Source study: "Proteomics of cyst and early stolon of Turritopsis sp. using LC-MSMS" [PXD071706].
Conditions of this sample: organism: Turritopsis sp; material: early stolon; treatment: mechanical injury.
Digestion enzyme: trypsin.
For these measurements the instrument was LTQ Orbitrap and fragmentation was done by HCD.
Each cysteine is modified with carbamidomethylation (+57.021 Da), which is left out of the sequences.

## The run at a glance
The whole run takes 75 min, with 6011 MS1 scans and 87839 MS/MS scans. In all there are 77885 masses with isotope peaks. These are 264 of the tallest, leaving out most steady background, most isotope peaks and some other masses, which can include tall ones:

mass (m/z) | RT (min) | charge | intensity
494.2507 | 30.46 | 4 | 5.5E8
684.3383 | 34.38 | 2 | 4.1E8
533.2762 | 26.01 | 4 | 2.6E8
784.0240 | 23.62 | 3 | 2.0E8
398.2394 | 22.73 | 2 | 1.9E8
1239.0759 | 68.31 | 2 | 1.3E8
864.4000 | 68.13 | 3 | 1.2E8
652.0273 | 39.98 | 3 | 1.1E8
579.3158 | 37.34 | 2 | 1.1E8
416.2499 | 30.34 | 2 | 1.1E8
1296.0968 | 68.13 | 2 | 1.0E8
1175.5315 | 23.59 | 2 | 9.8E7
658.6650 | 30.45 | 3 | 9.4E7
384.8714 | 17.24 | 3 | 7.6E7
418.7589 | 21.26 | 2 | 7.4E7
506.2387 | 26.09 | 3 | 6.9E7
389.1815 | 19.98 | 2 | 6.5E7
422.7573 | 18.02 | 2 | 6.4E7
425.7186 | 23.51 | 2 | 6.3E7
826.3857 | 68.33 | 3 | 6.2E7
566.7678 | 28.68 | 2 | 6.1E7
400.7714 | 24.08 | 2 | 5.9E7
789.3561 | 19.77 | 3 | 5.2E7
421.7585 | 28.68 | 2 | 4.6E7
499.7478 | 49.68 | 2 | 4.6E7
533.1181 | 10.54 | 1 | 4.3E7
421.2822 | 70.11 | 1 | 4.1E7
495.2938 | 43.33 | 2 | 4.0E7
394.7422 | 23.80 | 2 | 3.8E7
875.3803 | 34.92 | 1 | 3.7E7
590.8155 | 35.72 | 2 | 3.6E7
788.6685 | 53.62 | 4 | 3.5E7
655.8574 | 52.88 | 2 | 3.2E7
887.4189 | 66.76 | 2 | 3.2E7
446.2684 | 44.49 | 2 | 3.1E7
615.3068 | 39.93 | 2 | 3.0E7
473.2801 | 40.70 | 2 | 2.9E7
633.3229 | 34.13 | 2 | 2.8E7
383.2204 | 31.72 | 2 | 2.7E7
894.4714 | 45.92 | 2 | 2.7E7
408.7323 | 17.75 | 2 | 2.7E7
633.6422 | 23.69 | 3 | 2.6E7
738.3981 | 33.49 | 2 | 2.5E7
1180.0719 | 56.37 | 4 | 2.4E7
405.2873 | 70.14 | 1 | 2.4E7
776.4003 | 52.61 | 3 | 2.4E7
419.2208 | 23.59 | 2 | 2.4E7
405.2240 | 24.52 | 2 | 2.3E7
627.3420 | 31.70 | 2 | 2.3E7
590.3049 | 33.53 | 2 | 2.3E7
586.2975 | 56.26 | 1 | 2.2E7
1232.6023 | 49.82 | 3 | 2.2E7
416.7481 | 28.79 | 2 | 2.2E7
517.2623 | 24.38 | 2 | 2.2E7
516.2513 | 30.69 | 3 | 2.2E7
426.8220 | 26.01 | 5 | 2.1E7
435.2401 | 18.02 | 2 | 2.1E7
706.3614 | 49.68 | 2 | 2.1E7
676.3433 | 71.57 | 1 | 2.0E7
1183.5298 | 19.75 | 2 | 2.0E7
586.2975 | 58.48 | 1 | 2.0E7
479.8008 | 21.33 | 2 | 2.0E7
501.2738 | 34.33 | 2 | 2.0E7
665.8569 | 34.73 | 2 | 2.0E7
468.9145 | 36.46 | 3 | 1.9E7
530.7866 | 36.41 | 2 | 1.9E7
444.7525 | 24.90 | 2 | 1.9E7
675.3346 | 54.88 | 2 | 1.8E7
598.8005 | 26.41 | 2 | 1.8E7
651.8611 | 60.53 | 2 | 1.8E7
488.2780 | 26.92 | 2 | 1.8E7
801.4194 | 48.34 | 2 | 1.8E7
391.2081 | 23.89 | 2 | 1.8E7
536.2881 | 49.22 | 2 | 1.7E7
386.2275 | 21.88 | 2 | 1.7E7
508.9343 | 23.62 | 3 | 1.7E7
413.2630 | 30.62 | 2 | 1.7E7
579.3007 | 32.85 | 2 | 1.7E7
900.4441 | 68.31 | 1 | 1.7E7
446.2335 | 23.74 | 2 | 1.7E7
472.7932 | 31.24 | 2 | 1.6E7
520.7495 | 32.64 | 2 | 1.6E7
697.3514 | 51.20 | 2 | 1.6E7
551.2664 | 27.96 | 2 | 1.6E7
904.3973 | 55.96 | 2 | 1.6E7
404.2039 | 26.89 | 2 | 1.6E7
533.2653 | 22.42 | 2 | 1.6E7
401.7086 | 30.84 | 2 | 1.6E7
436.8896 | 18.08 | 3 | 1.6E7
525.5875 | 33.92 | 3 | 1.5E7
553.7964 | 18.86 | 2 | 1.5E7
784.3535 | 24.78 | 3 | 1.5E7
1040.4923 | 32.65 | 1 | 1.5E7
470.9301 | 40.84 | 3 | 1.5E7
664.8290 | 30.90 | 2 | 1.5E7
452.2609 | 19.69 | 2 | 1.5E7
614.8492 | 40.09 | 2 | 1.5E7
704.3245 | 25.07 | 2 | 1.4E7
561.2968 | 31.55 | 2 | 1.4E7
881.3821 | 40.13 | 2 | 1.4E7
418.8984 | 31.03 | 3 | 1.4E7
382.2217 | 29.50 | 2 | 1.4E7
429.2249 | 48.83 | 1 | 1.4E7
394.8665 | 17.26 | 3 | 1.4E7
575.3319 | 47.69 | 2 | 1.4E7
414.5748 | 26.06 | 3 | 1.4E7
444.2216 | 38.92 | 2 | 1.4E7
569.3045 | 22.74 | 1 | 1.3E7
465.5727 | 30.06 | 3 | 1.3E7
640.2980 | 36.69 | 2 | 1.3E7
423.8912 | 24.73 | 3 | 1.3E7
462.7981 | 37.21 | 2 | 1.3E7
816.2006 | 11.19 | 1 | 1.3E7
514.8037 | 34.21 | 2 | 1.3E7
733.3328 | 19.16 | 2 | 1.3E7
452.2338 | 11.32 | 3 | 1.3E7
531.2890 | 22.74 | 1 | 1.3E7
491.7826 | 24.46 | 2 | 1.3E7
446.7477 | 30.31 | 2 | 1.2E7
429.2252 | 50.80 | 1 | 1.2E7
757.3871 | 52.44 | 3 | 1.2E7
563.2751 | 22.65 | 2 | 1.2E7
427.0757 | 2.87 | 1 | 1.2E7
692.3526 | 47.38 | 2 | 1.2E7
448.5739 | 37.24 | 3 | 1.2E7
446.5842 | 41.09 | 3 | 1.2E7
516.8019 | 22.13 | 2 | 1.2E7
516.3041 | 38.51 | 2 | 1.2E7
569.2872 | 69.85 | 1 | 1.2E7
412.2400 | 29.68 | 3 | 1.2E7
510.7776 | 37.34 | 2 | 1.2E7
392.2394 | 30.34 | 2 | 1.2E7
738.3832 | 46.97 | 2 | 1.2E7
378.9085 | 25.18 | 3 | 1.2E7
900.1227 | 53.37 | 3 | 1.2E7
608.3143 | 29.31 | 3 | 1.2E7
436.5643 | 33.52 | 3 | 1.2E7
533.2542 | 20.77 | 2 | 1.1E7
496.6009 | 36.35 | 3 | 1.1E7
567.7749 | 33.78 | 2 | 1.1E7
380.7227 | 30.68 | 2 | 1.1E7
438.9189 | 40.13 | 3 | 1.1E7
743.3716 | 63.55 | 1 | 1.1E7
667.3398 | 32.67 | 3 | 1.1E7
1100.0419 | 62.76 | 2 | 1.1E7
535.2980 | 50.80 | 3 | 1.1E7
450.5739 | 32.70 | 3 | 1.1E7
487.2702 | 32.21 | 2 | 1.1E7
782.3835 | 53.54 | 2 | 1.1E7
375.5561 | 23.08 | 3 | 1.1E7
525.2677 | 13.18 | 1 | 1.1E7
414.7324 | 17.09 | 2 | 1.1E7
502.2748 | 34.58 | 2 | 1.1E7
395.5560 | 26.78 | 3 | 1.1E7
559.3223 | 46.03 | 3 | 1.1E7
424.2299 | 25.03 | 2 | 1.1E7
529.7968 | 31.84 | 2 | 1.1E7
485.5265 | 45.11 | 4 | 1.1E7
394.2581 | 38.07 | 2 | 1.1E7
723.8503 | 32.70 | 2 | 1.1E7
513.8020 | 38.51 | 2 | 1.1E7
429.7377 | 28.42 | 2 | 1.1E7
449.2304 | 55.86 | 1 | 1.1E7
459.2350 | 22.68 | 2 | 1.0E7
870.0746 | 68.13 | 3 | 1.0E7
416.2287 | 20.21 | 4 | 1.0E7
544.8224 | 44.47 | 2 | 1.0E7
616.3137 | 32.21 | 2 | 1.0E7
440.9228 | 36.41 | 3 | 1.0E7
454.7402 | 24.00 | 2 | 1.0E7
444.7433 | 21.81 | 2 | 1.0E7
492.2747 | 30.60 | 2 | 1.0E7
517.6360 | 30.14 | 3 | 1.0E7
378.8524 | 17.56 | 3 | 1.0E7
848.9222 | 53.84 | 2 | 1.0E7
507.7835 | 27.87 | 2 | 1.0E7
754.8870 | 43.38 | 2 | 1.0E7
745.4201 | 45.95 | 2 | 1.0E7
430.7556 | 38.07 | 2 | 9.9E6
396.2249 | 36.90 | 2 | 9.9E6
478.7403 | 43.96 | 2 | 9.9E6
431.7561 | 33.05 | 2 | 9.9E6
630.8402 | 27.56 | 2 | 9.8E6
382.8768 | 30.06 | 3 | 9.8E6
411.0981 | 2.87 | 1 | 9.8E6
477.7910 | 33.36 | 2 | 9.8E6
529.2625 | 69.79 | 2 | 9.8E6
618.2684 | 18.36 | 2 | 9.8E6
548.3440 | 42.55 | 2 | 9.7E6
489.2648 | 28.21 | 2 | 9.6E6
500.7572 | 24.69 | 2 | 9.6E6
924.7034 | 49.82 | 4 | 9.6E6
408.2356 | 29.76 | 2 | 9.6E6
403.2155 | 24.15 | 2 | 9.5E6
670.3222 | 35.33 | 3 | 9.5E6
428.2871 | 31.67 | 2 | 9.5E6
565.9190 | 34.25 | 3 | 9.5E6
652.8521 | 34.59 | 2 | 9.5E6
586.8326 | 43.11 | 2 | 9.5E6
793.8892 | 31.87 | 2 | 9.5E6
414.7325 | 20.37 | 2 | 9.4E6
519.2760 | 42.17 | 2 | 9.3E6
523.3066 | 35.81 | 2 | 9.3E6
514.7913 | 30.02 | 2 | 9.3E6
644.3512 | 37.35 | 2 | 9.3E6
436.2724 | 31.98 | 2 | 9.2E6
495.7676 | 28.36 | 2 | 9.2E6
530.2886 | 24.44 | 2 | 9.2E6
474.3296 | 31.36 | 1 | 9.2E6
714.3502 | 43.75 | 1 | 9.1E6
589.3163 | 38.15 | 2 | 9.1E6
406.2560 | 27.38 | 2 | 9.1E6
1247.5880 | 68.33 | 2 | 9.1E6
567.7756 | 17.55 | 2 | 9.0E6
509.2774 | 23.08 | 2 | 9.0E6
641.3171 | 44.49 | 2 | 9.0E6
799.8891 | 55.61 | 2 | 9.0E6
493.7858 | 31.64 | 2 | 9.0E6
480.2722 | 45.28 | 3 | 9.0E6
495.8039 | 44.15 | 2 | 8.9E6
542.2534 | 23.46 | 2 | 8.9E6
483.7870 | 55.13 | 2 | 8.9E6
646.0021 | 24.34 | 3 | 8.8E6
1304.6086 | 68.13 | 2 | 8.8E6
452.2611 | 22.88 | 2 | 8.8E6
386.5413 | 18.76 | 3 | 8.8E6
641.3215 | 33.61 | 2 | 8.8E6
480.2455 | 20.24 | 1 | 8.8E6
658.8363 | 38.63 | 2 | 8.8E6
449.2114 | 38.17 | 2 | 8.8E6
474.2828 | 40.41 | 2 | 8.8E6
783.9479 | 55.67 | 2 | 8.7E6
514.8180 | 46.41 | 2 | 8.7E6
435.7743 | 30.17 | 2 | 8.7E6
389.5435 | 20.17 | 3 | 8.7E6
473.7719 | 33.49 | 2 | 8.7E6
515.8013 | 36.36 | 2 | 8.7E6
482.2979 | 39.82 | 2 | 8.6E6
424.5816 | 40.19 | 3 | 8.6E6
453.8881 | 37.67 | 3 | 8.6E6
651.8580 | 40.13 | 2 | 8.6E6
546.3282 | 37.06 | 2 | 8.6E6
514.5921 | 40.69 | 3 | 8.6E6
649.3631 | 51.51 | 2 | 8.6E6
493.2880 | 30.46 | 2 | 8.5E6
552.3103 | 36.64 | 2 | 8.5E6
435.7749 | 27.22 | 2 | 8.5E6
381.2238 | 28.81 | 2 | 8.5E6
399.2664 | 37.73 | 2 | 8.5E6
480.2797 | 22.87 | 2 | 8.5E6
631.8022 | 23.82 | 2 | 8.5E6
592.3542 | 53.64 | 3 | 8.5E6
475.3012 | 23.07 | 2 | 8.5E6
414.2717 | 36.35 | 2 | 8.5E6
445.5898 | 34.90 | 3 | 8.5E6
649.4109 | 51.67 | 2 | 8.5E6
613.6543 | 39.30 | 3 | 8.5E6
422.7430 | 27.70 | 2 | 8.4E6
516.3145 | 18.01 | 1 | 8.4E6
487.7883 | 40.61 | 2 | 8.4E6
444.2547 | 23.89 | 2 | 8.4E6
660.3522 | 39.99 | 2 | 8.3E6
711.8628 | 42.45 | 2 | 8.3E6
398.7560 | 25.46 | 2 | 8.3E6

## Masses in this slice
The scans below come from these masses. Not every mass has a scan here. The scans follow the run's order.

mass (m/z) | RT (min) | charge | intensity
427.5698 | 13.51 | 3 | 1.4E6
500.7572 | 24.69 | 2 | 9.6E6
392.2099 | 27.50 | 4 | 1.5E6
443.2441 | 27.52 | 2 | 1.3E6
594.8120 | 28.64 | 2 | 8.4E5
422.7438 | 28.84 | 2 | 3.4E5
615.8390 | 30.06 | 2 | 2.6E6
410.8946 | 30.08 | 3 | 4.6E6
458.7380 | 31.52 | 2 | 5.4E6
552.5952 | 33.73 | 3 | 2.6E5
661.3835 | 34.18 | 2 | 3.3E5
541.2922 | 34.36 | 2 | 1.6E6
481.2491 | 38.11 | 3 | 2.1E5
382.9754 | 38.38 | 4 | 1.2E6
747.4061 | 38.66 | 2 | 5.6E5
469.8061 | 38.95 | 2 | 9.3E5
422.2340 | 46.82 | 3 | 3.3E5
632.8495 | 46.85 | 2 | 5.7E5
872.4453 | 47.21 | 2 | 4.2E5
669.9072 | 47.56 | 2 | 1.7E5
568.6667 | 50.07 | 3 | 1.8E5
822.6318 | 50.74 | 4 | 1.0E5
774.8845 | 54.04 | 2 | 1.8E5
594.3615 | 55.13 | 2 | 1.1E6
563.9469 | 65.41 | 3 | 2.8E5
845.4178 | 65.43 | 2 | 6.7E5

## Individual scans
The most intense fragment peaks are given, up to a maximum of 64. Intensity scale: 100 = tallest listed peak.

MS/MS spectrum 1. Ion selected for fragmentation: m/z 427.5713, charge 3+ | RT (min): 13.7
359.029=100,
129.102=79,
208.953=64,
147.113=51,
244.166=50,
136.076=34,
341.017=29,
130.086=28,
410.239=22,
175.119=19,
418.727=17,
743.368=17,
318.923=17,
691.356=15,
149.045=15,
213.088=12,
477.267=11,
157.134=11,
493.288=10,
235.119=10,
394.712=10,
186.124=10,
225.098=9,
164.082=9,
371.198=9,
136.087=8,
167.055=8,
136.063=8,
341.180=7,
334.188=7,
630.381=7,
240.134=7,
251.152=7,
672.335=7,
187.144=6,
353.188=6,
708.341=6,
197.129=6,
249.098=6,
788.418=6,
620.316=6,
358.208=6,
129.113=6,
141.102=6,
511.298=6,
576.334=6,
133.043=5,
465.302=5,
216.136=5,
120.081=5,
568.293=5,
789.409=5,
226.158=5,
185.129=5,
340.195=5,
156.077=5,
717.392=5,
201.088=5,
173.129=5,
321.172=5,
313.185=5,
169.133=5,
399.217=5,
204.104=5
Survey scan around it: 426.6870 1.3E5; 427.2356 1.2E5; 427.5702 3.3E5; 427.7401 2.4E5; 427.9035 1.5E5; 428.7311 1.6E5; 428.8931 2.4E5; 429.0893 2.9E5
Candidates:
  KQVHPDVGVSSK	99%
Identified fragments:
- 120.081: b2-H2O++
- 129.102: y1-H2O+
- 130.086: y1-NH3+
- 147.113: y1+
- 216.136: y2-H2O+
- 240.134: b2-NH3+
- 321.172: y3+
- 353.188: b6++
- 394.712: y8++
- 477.267: y5+
- 493.288: b4+
- 568.293: y11-NH3++
- 576.334: y6+
- 691.356: y7+
- 788.418: y8+

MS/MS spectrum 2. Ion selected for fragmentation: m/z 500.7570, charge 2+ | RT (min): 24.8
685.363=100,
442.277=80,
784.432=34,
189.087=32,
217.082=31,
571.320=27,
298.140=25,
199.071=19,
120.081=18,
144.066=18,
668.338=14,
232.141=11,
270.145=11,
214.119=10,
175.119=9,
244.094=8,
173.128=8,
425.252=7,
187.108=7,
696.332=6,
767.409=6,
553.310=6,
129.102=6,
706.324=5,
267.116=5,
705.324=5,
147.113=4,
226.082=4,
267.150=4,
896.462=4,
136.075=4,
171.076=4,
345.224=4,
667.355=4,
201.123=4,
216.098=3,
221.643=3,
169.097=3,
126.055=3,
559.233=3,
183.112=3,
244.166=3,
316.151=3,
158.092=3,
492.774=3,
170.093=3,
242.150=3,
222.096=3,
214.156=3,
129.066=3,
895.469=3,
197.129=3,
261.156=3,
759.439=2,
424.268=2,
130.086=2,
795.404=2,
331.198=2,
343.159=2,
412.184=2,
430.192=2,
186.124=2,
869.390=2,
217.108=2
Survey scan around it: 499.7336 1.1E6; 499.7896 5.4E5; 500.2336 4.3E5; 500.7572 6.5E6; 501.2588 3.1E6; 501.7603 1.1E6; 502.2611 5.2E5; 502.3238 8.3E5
Candidates:
  DTVNEPLGR	50%
  DTVNEPIGR	50%
I/L variants: identical fragment masses.
Identified fragments under the best match:
- 158.092: y1-NH3+
- 173.128: int(TV-CO)
- 175.119: y1+
- 183.112: int(TV-H2O)
- 186.124: int(VN-CO)
- 189.087: a2+
- 199.071: b2-H2O+
- 201.123: int(TV)
- 214.119: int(VN)
- 216.098: int(NE-CO)
- 217.082: b2+
- 221.643: y4++
- 226.082: int(NE-H2O)
- 232.141: y2+
- 244.094: int(NE)
- 298.140: b3-H2O+
- 316.151: b3+
- 343.159: int(VNE)
- 345.224: y3+
- 412.184: b4-H2O+
- 424.268: y4-H2O+
- 425.252: y4-NH3+
- 430.192: b4+
- 442.277: y4+
- 553.310: y5-H2O+
- 559.233: b5+
- 571.320: y5+
- 667.355: y6-H2O+
- 668.338: y6-NH3+
- 685.363: y6+
- 767.409: y7-NH3+
- 784.432: y7+

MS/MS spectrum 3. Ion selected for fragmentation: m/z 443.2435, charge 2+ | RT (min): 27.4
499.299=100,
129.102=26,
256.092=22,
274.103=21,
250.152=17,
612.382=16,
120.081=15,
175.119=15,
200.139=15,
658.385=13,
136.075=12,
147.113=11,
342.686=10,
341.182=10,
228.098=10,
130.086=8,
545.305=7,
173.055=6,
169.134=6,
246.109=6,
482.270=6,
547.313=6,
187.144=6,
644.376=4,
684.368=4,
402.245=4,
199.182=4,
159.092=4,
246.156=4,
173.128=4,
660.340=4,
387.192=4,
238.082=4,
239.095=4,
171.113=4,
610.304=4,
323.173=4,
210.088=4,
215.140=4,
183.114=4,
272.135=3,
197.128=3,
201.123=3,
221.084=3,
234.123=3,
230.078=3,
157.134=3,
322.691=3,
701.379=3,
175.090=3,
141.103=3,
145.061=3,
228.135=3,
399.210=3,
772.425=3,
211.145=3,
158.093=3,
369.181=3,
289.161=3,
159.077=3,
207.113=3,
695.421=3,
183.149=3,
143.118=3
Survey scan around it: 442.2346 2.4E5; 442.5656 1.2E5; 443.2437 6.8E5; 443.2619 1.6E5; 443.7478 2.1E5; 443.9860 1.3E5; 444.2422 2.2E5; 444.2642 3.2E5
Candidates:
  DGTLPLNR	99%
Identified fragments:
- 145.061: a2+
- 158.093: y1-NH3+
- 159.077: int(GT)
- 173.055: b2+
- 175.119: y1+
- 183.149: int(LP-CO)
- 187.144: int(TL-CO)
- 197.128: int(TL-H2O)
- 200.139: int(LN-CO)
- 211.145: int(LP)
- 215.140: int(TL)
- 228.135: int(LN)
- 246.109: a3+
- 250.152: y4++
- 256.092: b3-H2O+
- 272.135: y2-NH3+
- 274.103: b3+
- 289.161: y2+
- 369.181: b4-H2O+
- 402.245: y3+
- 482.270: y4-NH3+
- 499.299: y4+
- 612.382: y5+
- 695.421: y6-H2O+

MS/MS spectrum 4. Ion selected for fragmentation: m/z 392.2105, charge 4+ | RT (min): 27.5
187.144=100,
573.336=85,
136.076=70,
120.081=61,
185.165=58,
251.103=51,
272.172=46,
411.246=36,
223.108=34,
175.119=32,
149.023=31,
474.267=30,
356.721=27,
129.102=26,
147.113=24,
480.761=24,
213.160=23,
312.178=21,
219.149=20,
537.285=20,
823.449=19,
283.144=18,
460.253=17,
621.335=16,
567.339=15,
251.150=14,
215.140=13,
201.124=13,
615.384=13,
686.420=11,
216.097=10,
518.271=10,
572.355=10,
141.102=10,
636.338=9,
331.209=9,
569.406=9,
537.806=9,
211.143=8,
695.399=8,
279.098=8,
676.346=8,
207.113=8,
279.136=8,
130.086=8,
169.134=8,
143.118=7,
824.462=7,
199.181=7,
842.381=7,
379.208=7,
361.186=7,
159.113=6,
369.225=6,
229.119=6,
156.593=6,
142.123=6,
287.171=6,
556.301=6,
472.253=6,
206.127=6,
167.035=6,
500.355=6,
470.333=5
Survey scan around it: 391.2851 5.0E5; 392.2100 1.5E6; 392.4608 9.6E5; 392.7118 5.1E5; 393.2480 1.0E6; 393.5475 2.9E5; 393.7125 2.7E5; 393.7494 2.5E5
Candidates:
  TIDYLHQQGVVHR	99%
Identified fragments:
- 136.076: Y immonium
- 156.593: y2++
- 175.119: y1+
- 187.144: a2+
- 206.127: y3++
- 215.140: b2+
- 312.178: y2+
- 379.208: int(LHQ)
- 411.246: y3+
- 472.253: y8-NH3++
- 480.761: y8++
- 567.339: y5+
- 676.346: y11++
- 695.399: y6+
- 823.449: y7+

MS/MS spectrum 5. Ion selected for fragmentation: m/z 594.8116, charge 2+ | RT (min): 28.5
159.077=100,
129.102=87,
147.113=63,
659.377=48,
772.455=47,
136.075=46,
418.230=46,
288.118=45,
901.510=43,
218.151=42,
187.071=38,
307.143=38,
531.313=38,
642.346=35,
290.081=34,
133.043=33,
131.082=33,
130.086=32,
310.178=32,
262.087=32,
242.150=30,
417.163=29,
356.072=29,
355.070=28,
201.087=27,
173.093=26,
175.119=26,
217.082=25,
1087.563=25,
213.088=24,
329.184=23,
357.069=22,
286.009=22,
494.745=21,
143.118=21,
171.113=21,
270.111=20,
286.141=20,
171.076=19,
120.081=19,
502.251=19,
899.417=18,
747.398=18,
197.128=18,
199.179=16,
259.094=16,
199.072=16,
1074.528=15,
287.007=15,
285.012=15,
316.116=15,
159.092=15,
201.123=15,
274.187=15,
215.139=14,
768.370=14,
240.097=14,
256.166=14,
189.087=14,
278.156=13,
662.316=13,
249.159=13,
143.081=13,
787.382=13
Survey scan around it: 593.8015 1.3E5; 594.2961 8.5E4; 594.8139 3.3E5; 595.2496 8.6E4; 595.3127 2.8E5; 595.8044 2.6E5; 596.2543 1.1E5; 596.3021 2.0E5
Candidates:
  TGEEIQIAEAK	99%
Identified fragments:
- 129.102: y1-H2O+
- 130.086: y1-NH3+
- 131.082: a2+
- 147.113: y1+
- 159.077: b2+
- 201.123: y2-NH3+
- 218.151: y2+
- 270.111: b3-H2O+
- 288.118: b3+
- 316.116: int(GEE)
- 329.184: y3-H2O+
- 417.163: b4+
- 418.230: y4+
- 531.313: y5+
- 642.346: y6-NH3+
- 659.377: y6+
- 772.455: y7+
- 901.510: y8+
- 1087.563: y10+

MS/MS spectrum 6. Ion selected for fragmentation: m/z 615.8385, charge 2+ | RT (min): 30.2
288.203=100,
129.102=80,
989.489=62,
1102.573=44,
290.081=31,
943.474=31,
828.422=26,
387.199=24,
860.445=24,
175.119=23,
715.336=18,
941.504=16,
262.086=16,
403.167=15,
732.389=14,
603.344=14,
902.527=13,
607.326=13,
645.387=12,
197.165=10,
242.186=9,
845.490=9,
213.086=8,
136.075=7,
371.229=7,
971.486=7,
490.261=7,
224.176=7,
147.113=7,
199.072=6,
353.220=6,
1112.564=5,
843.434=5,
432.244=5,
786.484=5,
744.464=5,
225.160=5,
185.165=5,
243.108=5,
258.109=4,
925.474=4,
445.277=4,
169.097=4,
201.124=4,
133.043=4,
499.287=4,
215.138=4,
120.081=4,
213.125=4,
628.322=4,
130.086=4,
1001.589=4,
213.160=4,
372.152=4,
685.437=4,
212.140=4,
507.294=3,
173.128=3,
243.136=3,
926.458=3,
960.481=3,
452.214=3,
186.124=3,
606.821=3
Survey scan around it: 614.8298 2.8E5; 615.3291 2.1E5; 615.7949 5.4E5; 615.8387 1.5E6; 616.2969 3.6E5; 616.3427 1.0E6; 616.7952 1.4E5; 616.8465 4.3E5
Candidates:
  KLQ[Deamidated]QEISDLR	99%
Identified fragments:
- 173.128: int(IS-CO)
- 175.119: y1+
- 201.124: int(IS)
- 215.138: int(LQ[Deamidated]-CO)
- 224.176: b2-H2O+
- 225.160: b2-NH3+
- 242.186: b2+
- 243.136: int(LQ[Deamidated])
- 258.109: int(Q[Deamidated]Q)
- 288.203: y2+
- 353.220: b3-H2O+
- 371.229: b3+
- 490.261: y4+
- 499.287: b4+
- 603.344: y5+
- 607.326: precursor-NH3++
- 732.389: y6+
- 860.445: y7+
- 943.474: b8+
- 971.486: y8-H2O+
- 989.489: y8+
- 1102.573: y9+

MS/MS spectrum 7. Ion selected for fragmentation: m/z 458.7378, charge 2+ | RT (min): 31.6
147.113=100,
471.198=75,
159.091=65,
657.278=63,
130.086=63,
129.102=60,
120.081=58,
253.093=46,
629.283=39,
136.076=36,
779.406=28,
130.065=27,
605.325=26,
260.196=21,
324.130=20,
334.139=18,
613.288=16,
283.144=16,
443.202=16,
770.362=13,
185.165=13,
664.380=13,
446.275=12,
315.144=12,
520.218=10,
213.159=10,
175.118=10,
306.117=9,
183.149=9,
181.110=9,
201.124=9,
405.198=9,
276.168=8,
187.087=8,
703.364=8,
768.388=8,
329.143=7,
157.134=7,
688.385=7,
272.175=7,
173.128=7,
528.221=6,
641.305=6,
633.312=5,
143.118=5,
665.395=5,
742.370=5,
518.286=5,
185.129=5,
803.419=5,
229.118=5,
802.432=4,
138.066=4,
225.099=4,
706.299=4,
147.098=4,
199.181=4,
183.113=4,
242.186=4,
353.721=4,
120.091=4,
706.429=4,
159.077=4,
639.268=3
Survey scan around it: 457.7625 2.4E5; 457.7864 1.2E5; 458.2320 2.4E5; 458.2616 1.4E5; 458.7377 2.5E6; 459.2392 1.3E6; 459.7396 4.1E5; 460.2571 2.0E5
Candidates:
  HDAWFLK	85%
  HDAFWLK	10%
These differ by one swap of neighbours.
Identified fragments under the best match:
- 120.081: F immonium
- 129.102: y1-H2O+
- 130.086: y1-NH3+
- 147.113: y1+
- 159.091: W immonium
- 225.099: a2+
- 242.186: y2-H2O+
- 253.093: b2+
- 260.196: y2+
- 306.117: b3-H2O+
- 324.130: b3+
- 329.143: b5++
- 520.218: int(DAWF)
- 629.283: a5+
- 639.268: b5-H2O+
- 657.278: b5+
- 664.380: y5+
- 742.370: a6+
- 770.362: b6+
- 779.406: y6+

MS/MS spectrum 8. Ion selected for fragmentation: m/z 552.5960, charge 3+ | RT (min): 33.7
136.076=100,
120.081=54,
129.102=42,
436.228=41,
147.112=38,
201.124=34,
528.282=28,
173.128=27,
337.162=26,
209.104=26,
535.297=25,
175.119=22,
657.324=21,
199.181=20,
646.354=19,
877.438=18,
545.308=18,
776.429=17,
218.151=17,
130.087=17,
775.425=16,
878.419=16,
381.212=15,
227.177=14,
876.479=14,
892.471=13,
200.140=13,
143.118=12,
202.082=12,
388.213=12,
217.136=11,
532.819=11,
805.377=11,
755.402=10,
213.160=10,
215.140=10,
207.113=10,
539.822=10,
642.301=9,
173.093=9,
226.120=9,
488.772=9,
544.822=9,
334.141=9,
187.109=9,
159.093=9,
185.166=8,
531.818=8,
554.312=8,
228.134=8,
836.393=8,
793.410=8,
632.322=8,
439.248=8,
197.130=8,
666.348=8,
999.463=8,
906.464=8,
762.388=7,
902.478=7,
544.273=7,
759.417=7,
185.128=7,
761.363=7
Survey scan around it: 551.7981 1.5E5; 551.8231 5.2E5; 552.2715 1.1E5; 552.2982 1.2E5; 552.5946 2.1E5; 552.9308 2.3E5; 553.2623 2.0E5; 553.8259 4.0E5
Candidates:
  AHQVVEDGYEFYAK	99%
Identified fragments:
- 120.081: F immonium
- 129.102: y1-H2O+
- 130.087: y1-NH3+
- 136.076: Y immonium
- 147.112: y1+
- 200.140: y2-H2O+
- 201.124: y2-NH3+
- 209.104: b2+
- 218.151: y2+
- 228.134: int(QV)
- 337.162: b3+
- 381.212: y3+
- 436.228: b4+
- 528.282: y4+
- 535.297: b5+
- 657.324: y5+
- 761.363: b7-H2O+
- 836.393: b8+
- 999.463: b9+

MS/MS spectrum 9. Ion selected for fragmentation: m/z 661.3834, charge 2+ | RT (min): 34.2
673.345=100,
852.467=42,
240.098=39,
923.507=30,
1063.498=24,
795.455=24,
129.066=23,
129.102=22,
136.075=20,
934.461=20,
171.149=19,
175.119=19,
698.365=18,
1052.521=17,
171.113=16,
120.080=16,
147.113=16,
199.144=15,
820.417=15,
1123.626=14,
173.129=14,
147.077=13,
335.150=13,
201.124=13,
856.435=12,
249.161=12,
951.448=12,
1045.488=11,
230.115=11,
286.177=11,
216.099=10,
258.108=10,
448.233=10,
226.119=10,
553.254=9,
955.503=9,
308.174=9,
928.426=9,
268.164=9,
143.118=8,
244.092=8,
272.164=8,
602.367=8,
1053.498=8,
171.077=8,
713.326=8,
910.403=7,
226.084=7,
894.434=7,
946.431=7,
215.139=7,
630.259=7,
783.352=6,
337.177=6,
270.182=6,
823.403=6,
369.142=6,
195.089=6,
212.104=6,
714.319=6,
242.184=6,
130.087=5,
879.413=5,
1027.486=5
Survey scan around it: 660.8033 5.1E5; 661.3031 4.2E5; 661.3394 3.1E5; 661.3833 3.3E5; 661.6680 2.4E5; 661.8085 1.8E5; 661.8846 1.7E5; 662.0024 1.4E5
Candidates:
  VVSLAGPVVNNPR	99%
Identified fragments:
- 171.149: a2+
- 175.119: y1+
- 199.144: b2+
- 226.119: int(AGP)
- 268.164: b3-H2O+
- 286.177: b3+
- 795.455: y7+
- 852.467: y8+
- 923.507: y9+
- 1123.626: y11+

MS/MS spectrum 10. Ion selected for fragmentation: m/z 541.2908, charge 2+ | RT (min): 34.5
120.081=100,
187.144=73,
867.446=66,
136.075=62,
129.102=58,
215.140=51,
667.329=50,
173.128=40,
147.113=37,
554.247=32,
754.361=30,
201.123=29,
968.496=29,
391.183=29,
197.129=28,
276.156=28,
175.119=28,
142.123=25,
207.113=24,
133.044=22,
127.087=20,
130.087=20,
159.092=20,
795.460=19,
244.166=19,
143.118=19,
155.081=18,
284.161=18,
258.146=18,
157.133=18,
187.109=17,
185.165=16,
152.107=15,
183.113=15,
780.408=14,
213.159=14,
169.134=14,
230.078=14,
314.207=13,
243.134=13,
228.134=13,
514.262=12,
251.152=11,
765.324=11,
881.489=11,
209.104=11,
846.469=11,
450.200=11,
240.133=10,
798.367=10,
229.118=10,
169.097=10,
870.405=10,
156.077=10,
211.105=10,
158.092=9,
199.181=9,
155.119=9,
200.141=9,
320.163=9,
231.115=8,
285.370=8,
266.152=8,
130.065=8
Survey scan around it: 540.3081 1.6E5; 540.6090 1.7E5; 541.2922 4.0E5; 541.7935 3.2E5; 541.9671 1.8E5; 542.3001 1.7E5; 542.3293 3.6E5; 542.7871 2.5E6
Candidates:
  LTSILYDEK	99%
Identified fragments:
- 129.102: y1-H2O+
- 130.087: y1-NH3+
- 136.075: Y immonium
- 147.113: y1+
- 187.144: a2+
- 197.129: b2-H2O+
- 215.140: b2+
- 258.146: y2-H2O+
- 276.156: y2+
- 284.161: b3-H2O+
- 314.207: int(SIL)
- 391.183: y3+
- 554.247: y4+
- 667.329: y5+
- 780.408: y6+
- 867.446: y7+
- 968.496: y8+

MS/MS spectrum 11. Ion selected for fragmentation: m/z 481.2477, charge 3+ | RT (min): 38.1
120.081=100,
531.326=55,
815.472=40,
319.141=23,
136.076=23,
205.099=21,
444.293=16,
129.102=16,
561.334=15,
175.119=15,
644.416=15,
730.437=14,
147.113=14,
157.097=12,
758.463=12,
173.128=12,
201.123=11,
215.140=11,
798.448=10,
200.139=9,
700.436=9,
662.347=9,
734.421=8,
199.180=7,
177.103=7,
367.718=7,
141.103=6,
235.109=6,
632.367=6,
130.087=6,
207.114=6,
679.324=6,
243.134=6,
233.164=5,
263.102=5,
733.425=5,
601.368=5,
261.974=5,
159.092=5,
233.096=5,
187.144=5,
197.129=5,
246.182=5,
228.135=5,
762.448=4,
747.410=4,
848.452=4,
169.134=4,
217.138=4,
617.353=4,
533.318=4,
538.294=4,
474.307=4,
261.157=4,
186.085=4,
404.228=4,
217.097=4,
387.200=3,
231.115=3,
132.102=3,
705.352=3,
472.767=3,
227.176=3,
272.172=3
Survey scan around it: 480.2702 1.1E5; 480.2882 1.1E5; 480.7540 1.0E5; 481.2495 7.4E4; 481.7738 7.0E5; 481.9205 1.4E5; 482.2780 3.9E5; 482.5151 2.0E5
Candidates:
  KAMFSNMASSLVR	99%
Identified fragments:
- 120.081: F immonium
- 175.119: y1+
- 200.139: b2+
- 231.115: b4-NH3++
- 474.307: y4+
- 561.334: y5+
- 632.367: y6+
- 679.324: b6+

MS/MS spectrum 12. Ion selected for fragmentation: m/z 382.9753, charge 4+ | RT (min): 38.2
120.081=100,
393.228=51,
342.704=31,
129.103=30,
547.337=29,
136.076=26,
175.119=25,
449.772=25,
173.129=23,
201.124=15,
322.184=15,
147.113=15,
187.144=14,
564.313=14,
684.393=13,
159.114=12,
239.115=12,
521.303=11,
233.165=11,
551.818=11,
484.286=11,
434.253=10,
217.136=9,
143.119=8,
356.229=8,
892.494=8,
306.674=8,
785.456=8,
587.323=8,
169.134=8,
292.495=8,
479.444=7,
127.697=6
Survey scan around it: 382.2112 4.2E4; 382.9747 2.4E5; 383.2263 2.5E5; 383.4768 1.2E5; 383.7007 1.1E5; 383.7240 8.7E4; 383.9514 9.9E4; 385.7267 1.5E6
Candidates:
  NKIAGFITHLMKR	99%
Identified fragments:
- 120.081: F immonium
- 175.119: y1+
- 239.115: int(TH)
- 342.704: y5++
- 356.229: b3+
- 393.228: y6++
- 434.253: y3+
- 449.772: y7++
- 484.286: b5+
- 547.337: y4+
- 551.818: y9++
- 587.323: y10++
- 684.393: y5+
- 785.456: y6+

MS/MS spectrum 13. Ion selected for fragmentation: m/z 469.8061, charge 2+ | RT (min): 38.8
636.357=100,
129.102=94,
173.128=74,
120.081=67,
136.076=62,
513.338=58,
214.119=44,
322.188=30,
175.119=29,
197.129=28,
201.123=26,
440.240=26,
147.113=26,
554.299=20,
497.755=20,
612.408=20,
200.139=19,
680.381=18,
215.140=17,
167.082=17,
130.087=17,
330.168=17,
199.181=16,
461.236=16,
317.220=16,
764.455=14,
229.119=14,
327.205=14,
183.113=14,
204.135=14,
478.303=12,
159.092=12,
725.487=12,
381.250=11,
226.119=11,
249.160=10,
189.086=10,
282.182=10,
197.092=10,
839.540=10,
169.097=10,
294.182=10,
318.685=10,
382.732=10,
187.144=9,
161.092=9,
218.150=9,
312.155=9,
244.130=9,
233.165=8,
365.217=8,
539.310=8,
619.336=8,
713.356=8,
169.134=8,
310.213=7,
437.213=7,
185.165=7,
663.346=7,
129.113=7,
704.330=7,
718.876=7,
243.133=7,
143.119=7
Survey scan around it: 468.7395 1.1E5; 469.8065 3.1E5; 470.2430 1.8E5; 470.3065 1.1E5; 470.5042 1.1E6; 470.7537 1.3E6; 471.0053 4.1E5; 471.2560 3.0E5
Candidates:
  VNIVPVIGK	99%
Identified fragments:
- 129.102: y1-H2O+
- 130.087: y1-NH3+
- 147.113: y1+
- 197.092: b2-NH3+
- 204.135: y2+
- 214.119: b2+
- 317.220: y3+
- 327.205: b3+
- 513.338: y5+
- 612.408: y6+
- 725.487: y7+
- 839.540: y8+

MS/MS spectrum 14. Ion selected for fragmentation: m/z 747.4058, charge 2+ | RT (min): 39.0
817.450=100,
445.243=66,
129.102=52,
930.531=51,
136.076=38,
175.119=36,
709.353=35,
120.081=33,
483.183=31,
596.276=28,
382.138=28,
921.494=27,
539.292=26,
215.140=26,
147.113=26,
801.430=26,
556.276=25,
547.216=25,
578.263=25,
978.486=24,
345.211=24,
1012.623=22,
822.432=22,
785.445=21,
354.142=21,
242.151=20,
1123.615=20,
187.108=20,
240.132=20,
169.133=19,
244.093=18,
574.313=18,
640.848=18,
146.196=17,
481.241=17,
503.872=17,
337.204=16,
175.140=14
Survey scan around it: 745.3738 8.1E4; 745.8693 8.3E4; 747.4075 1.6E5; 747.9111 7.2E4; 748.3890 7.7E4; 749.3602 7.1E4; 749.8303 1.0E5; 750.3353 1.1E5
Candidates:
  [Acetyl]-SDHTILLVQPSNK	99%
Identified fragments:
- 129.102: y1-H2O+
- 147.113: y1+
- 354.142: a3+
- 382.138: b3+
- 445.243: y4+
- 483.183: b4+
- 556.276: y5-NH3+
- 578.263: b5-H2O+
- 596.276: b5+
- 709.353: b6+
- 785.445: y7+
- 822.432: b7+
- 921.494: b8+

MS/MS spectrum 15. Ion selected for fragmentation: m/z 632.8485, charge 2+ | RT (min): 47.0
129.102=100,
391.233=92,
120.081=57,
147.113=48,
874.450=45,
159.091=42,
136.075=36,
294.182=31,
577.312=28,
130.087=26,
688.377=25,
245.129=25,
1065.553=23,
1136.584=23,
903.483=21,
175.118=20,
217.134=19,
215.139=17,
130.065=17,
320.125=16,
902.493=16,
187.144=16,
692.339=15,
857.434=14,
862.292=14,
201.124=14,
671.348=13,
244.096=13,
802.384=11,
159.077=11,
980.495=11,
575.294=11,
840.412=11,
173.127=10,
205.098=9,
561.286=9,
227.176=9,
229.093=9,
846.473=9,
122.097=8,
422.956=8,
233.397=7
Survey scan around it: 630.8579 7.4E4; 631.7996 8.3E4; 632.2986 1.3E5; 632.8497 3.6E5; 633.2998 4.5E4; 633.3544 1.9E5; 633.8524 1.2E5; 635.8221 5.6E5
Candidates:
  KANNFLWPFK	99%
Identified fragments:
- 120.081: F immonium
- 129.102: y1-H2O+
- 130.087: y1-NH3+
- 147.113: y1+
- 159.091: W immonium
- 217.134: int(PF-CO)
- 229.093: int(NN)
- 245.129: int(PF)
- 294.182: y2+
- 391.233: y3+
- 561.286: int(NFLW)
- 575.294: b5+
- 577.312: y4+
- 671.348: b6-NH3+
- 688.377: b6+
- 857.434: b7-NH3+
- 874.450: b7+
- 1065.553: y8+
- 1136.584: y9+

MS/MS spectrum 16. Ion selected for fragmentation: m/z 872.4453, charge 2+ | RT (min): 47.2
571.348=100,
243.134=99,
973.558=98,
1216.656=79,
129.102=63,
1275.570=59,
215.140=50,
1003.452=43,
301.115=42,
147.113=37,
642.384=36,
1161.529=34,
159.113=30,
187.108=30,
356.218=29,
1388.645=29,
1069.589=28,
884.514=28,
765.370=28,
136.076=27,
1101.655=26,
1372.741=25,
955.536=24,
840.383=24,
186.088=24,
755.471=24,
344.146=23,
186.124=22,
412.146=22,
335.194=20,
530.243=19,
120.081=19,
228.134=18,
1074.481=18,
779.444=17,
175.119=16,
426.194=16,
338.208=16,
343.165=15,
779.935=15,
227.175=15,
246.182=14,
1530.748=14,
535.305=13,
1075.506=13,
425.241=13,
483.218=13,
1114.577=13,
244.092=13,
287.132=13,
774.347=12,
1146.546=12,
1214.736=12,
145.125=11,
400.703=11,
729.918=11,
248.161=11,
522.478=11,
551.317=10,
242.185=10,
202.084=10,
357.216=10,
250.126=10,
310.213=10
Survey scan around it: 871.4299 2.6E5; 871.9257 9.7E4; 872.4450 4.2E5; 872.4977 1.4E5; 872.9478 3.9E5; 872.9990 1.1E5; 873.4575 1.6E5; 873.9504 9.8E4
Candidates:
  ELILNSAYCEQYIK	90%
Identified fragments:
- 129.102: y1-H2O+
- 136.076: Y immonium
- 147.113: y1+
- 215.140: a2+
- 242.185: y2-H2O+
- 243.134: b2+
- 338.208: b3-H2O+
- 356.218: b3+
- 551.317: y4+
- 840.383: y6+
- 1003.452: y7+
- 1074.481: y8+
- 1161.529: y9+
- 1275.570: y10+
- 1388.645: y11+

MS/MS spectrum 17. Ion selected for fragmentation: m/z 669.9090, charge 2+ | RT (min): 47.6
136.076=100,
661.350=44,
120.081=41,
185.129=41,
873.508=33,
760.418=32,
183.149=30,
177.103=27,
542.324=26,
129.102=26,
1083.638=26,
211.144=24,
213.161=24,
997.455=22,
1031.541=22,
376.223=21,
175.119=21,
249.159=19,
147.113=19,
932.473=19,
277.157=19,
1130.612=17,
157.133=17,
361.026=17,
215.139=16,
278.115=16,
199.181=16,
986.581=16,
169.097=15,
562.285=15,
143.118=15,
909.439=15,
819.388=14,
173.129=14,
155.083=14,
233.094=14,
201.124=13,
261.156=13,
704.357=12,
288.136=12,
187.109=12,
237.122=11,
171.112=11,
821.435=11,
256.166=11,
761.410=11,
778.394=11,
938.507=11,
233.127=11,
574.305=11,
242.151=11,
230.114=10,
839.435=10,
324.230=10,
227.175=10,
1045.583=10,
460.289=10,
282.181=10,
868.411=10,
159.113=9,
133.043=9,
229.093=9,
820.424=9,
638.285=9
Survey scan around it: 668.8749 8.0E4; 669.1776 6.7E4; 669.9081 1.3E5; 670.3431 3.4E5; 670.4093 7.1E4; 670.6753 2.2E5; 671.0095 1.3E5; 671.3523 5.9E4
Candidates:
  LAAPLIVVATEGGK	99%
Identified fragments:
- 129.102: y1-H2O+
- 147.113: y1+
- 157.133: a2+
- 185.129: b2+
- 187.109: y2-NH3+
- 256.166: b3+
- 261.156: y3+
- 282.181: int(APL)
- 324.230: int(PLI)
- 542.324: y11++
- 562.285: y6+
- 661.350: y7+
- 760.418: y8+
- 873.508: y9+
- 986.581: y10+
- 1083.638: y11+

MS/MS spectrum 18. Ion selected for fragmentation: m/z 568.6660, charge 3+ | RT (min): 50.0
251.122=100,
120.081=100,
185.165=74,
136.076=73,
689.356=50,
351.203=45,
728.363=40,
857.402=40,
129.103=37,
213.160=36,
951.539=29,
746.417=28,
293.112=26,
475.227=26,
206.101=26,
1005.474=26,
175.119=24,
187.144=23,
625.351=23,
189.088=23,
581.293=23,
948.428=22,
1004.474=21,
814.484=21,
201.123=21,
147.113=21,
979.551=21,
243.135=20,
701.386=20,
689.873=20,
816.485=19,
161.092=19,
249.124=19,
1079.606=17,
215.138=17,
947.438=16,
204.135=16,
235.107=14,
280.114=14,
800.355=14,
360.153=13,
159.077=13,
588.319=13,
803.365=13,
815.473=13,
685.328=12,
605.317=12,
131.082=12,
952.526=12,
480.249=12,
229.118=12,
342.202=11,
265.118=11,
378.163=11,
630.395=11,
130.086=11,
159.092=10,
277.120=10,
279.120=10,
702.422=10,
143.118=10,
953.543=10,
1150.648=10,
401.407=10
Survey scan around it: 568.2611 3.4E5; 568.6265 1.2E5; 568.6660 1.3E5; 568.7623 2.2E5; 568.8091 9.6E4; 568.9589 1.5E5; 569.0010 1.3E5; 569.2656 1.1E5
Candidates:
  LVLEVAQHLGE[Methyl]NIVR	85%
Identified fragments:
- 175.119: y1+
- 185.165: a2+
- 213.160: b2+
- 342.202: y6-H2O++
- 351.203: y6++
- 625.351: y11++
- 689.873: y12++
- 701.386: y6+
- 746.417: y13++
- 814.484: y7+
- 951.539: y8+
- 1079.606: y9+
- 1150.648: y10+

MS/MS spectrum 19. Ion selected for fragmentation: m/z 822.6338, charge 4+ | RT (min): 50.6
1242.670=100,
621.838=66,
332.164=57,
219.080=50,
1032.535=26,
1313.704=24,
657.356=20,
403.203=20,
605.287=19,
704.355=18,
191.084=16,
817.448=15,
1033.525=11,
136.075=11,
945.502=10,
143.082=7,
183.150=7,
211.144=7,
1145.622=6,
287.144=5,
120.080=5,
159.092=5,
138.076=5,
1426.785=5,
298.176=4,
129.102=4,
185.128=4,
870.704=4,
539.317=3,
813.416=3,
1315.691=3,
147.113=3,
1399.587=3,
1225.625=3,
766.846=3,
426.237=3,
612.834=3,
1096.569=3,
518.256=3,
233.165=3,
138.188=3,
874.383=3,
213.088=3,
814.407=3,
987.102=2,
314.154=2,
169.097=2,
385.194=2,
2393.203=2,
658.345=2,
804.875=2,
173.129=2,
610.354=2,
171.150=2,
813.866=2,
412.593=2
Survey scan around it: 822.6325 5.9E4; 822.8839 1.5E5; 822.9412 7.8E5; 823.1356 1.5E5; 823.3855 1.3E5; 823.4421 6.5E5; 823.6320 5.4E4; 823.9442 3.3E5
Candidates: not identified

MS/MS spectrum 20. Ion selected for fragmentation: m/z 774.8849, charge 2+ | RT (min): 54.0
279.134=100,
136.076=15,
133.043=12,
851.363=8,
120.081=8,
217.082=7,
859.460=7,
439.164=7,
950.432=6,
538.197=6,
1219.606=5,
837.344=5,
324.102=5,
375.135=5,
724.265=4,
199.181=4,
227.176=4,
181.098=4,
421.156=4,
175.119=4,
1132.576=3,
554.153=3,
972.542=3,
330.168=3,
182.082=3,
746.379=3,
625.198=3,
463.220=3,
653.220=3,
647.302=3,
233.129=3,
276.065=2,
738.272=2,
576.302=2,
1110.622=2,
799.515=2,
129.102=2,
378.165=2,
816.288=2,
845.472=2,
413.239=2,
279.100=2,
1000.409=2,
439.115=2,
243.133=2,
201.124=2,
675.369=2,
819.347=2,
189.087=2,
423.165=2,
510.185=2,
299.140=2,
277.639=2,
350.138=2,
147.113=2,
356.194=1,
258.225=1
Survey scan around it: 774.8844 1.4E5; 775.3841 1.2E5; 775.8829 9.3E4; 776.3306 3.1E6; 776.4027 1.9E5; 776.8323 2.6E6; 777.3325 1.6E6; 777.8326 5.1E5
Candidates:
  SELSCIIVDDIER	90%
Identified fragments:
- 133.043: C(cam) immonium
- 175.119: y1+
- 189.087: a2+
- 217.082: b2+
- 330.168: b3+
- 647.302: y5+
- 746.379: y6+
- 859.460: y7+
- 972.542: y8+
- 1132.576: y9+
- 1219.606: y10+

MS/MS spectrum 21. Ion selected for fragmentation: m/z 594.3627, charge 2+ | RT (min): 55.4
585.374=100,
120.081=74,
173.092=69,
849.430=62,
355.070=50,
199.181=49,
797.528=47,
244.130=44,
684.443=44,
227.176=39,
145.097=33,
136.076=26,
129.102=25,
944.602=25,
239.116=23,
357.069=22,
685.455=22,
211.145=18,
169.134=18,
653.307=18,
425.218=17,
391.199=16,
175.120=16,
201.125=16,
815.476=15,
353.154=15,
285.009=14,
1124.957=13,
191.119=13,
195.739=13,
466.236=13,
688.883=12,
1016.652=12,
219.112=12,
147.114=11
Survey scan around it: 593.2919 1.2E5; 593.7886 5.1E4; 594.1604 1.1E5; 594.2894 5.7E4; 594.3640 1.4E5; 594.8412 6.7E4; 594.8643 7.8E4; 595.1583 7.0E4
Candidates:
  TAAFLVPILSR	99%
Identified fragments:
- 120.081: F immonium
- 145.097: a2+
- 173.092: b2+
- 175.120: y1+
- 191.119: int(AF-CO)
- 199.181: int(IL-CO)
- 201.125: int(LS)
- 211.145: int(PI)
- 219.112: int(AF)
- 227.176: int(IL)
- 244.130: b3+
- 391.199: b4+
- 585.374: y5+
- 684.443: y6+
- 797.528: y7+
- 944.602: y8+

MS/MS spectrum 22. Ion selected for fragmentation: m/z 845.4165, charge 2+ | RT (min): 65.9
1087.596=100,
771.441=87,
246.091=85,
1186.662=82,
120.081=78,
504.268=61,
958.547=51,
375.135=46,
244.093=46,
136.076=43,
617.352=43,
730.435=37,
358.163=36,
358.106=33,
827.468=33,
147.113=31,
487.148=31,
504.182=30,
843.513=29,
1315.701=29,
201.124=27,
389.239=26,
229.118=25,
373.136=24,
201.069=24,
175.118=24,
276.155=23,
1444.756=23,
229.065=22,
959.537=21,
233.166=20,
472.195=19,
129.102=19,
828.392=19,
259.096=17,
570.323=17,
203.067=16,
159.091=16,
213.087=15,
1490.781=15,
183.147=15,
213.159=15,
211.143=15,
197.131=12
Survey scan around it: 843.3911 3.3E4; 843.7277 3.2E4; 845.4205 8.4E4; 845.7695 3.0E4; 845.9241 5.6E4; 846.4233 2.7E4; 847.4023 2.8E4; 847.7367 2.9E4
Candidates:
  MNEEVEDLLLDLEK	99%
Identified fragments:
- 129.102: y1-H2O+
- 147.113: y1+
- 201.124: int(EV-CO)
- 229.065: b2-NH3+
- 229.118: int(EV)
- 244.093: int(NE)
- 246.091: b2+
- 276.155: y2+
- 358.106: b3-NH3+
- 358.163: int(EEV)
- 373.136: int(NEE)
- 375.135: b3+
- 389.239: y3+
- 487.148: b4-NH3+
- 504.182: b4+
- 504.268: y4+
- 617.352: y5+
- 730.435: y6+
- 843.513: y7+
- 958.547: y8+
- 1087.596: y9+
- 1186.662: y10+
- 1315.701: y11+
- 1444.756: y12+

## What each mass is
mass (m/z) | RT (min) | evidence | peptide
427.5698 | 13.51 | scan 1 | KQVHPDVGVSSK
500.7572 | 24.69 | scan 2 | DTVNEPLGR (I or L uncertain)
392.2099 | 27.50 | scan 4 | TIDYLHQQGVVHR
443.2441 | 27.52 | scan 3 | DGTLPLNR
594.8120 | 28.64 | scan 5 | TGEEIQIAEAK
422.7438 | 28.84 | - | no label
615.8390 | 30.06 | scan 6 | KLQ[Deamidated]QEISDLR
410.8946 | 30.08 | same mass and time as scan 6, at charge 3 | KLQ[Deamidated]QEISDLR
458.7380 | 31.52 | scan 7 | HDAWFLK
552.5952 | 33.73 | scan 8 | AHQVVEDGYEFYAK
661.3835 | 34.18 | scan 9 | VVSLAGPVVNNPR
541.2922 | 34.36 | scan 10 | LTSILYDEK
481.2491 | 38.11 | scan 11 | KAMFSNMASSLVR
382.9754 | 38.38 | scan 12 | NKIAGFITHLMKR
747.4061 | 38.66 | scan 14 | [Acetyl]-SDHTILLVQPSNK
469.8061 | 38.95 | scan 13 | VNIVPVIGK
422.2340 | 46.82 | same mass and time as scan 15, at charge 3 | KANNFLWPFK
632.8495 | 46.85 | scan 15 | KANNFLWPFK
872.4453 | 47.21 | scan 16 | ELILNSAYCEQYIK
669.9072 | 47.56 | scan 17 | LAAPLIVVATEGGK
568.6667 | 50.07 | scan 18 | LVLEVAQHLGE[Methyl]NIVR
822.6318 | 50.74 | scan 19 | no label
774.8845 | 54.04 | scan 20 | SELSCIIVDDIER
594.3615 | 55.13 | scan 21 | TAAFLVPILSR
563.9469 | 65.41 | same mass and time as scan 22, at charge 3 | MNEEVEDLLLDLEK
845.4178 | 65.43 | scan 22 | MNEEVEDLLLDLEK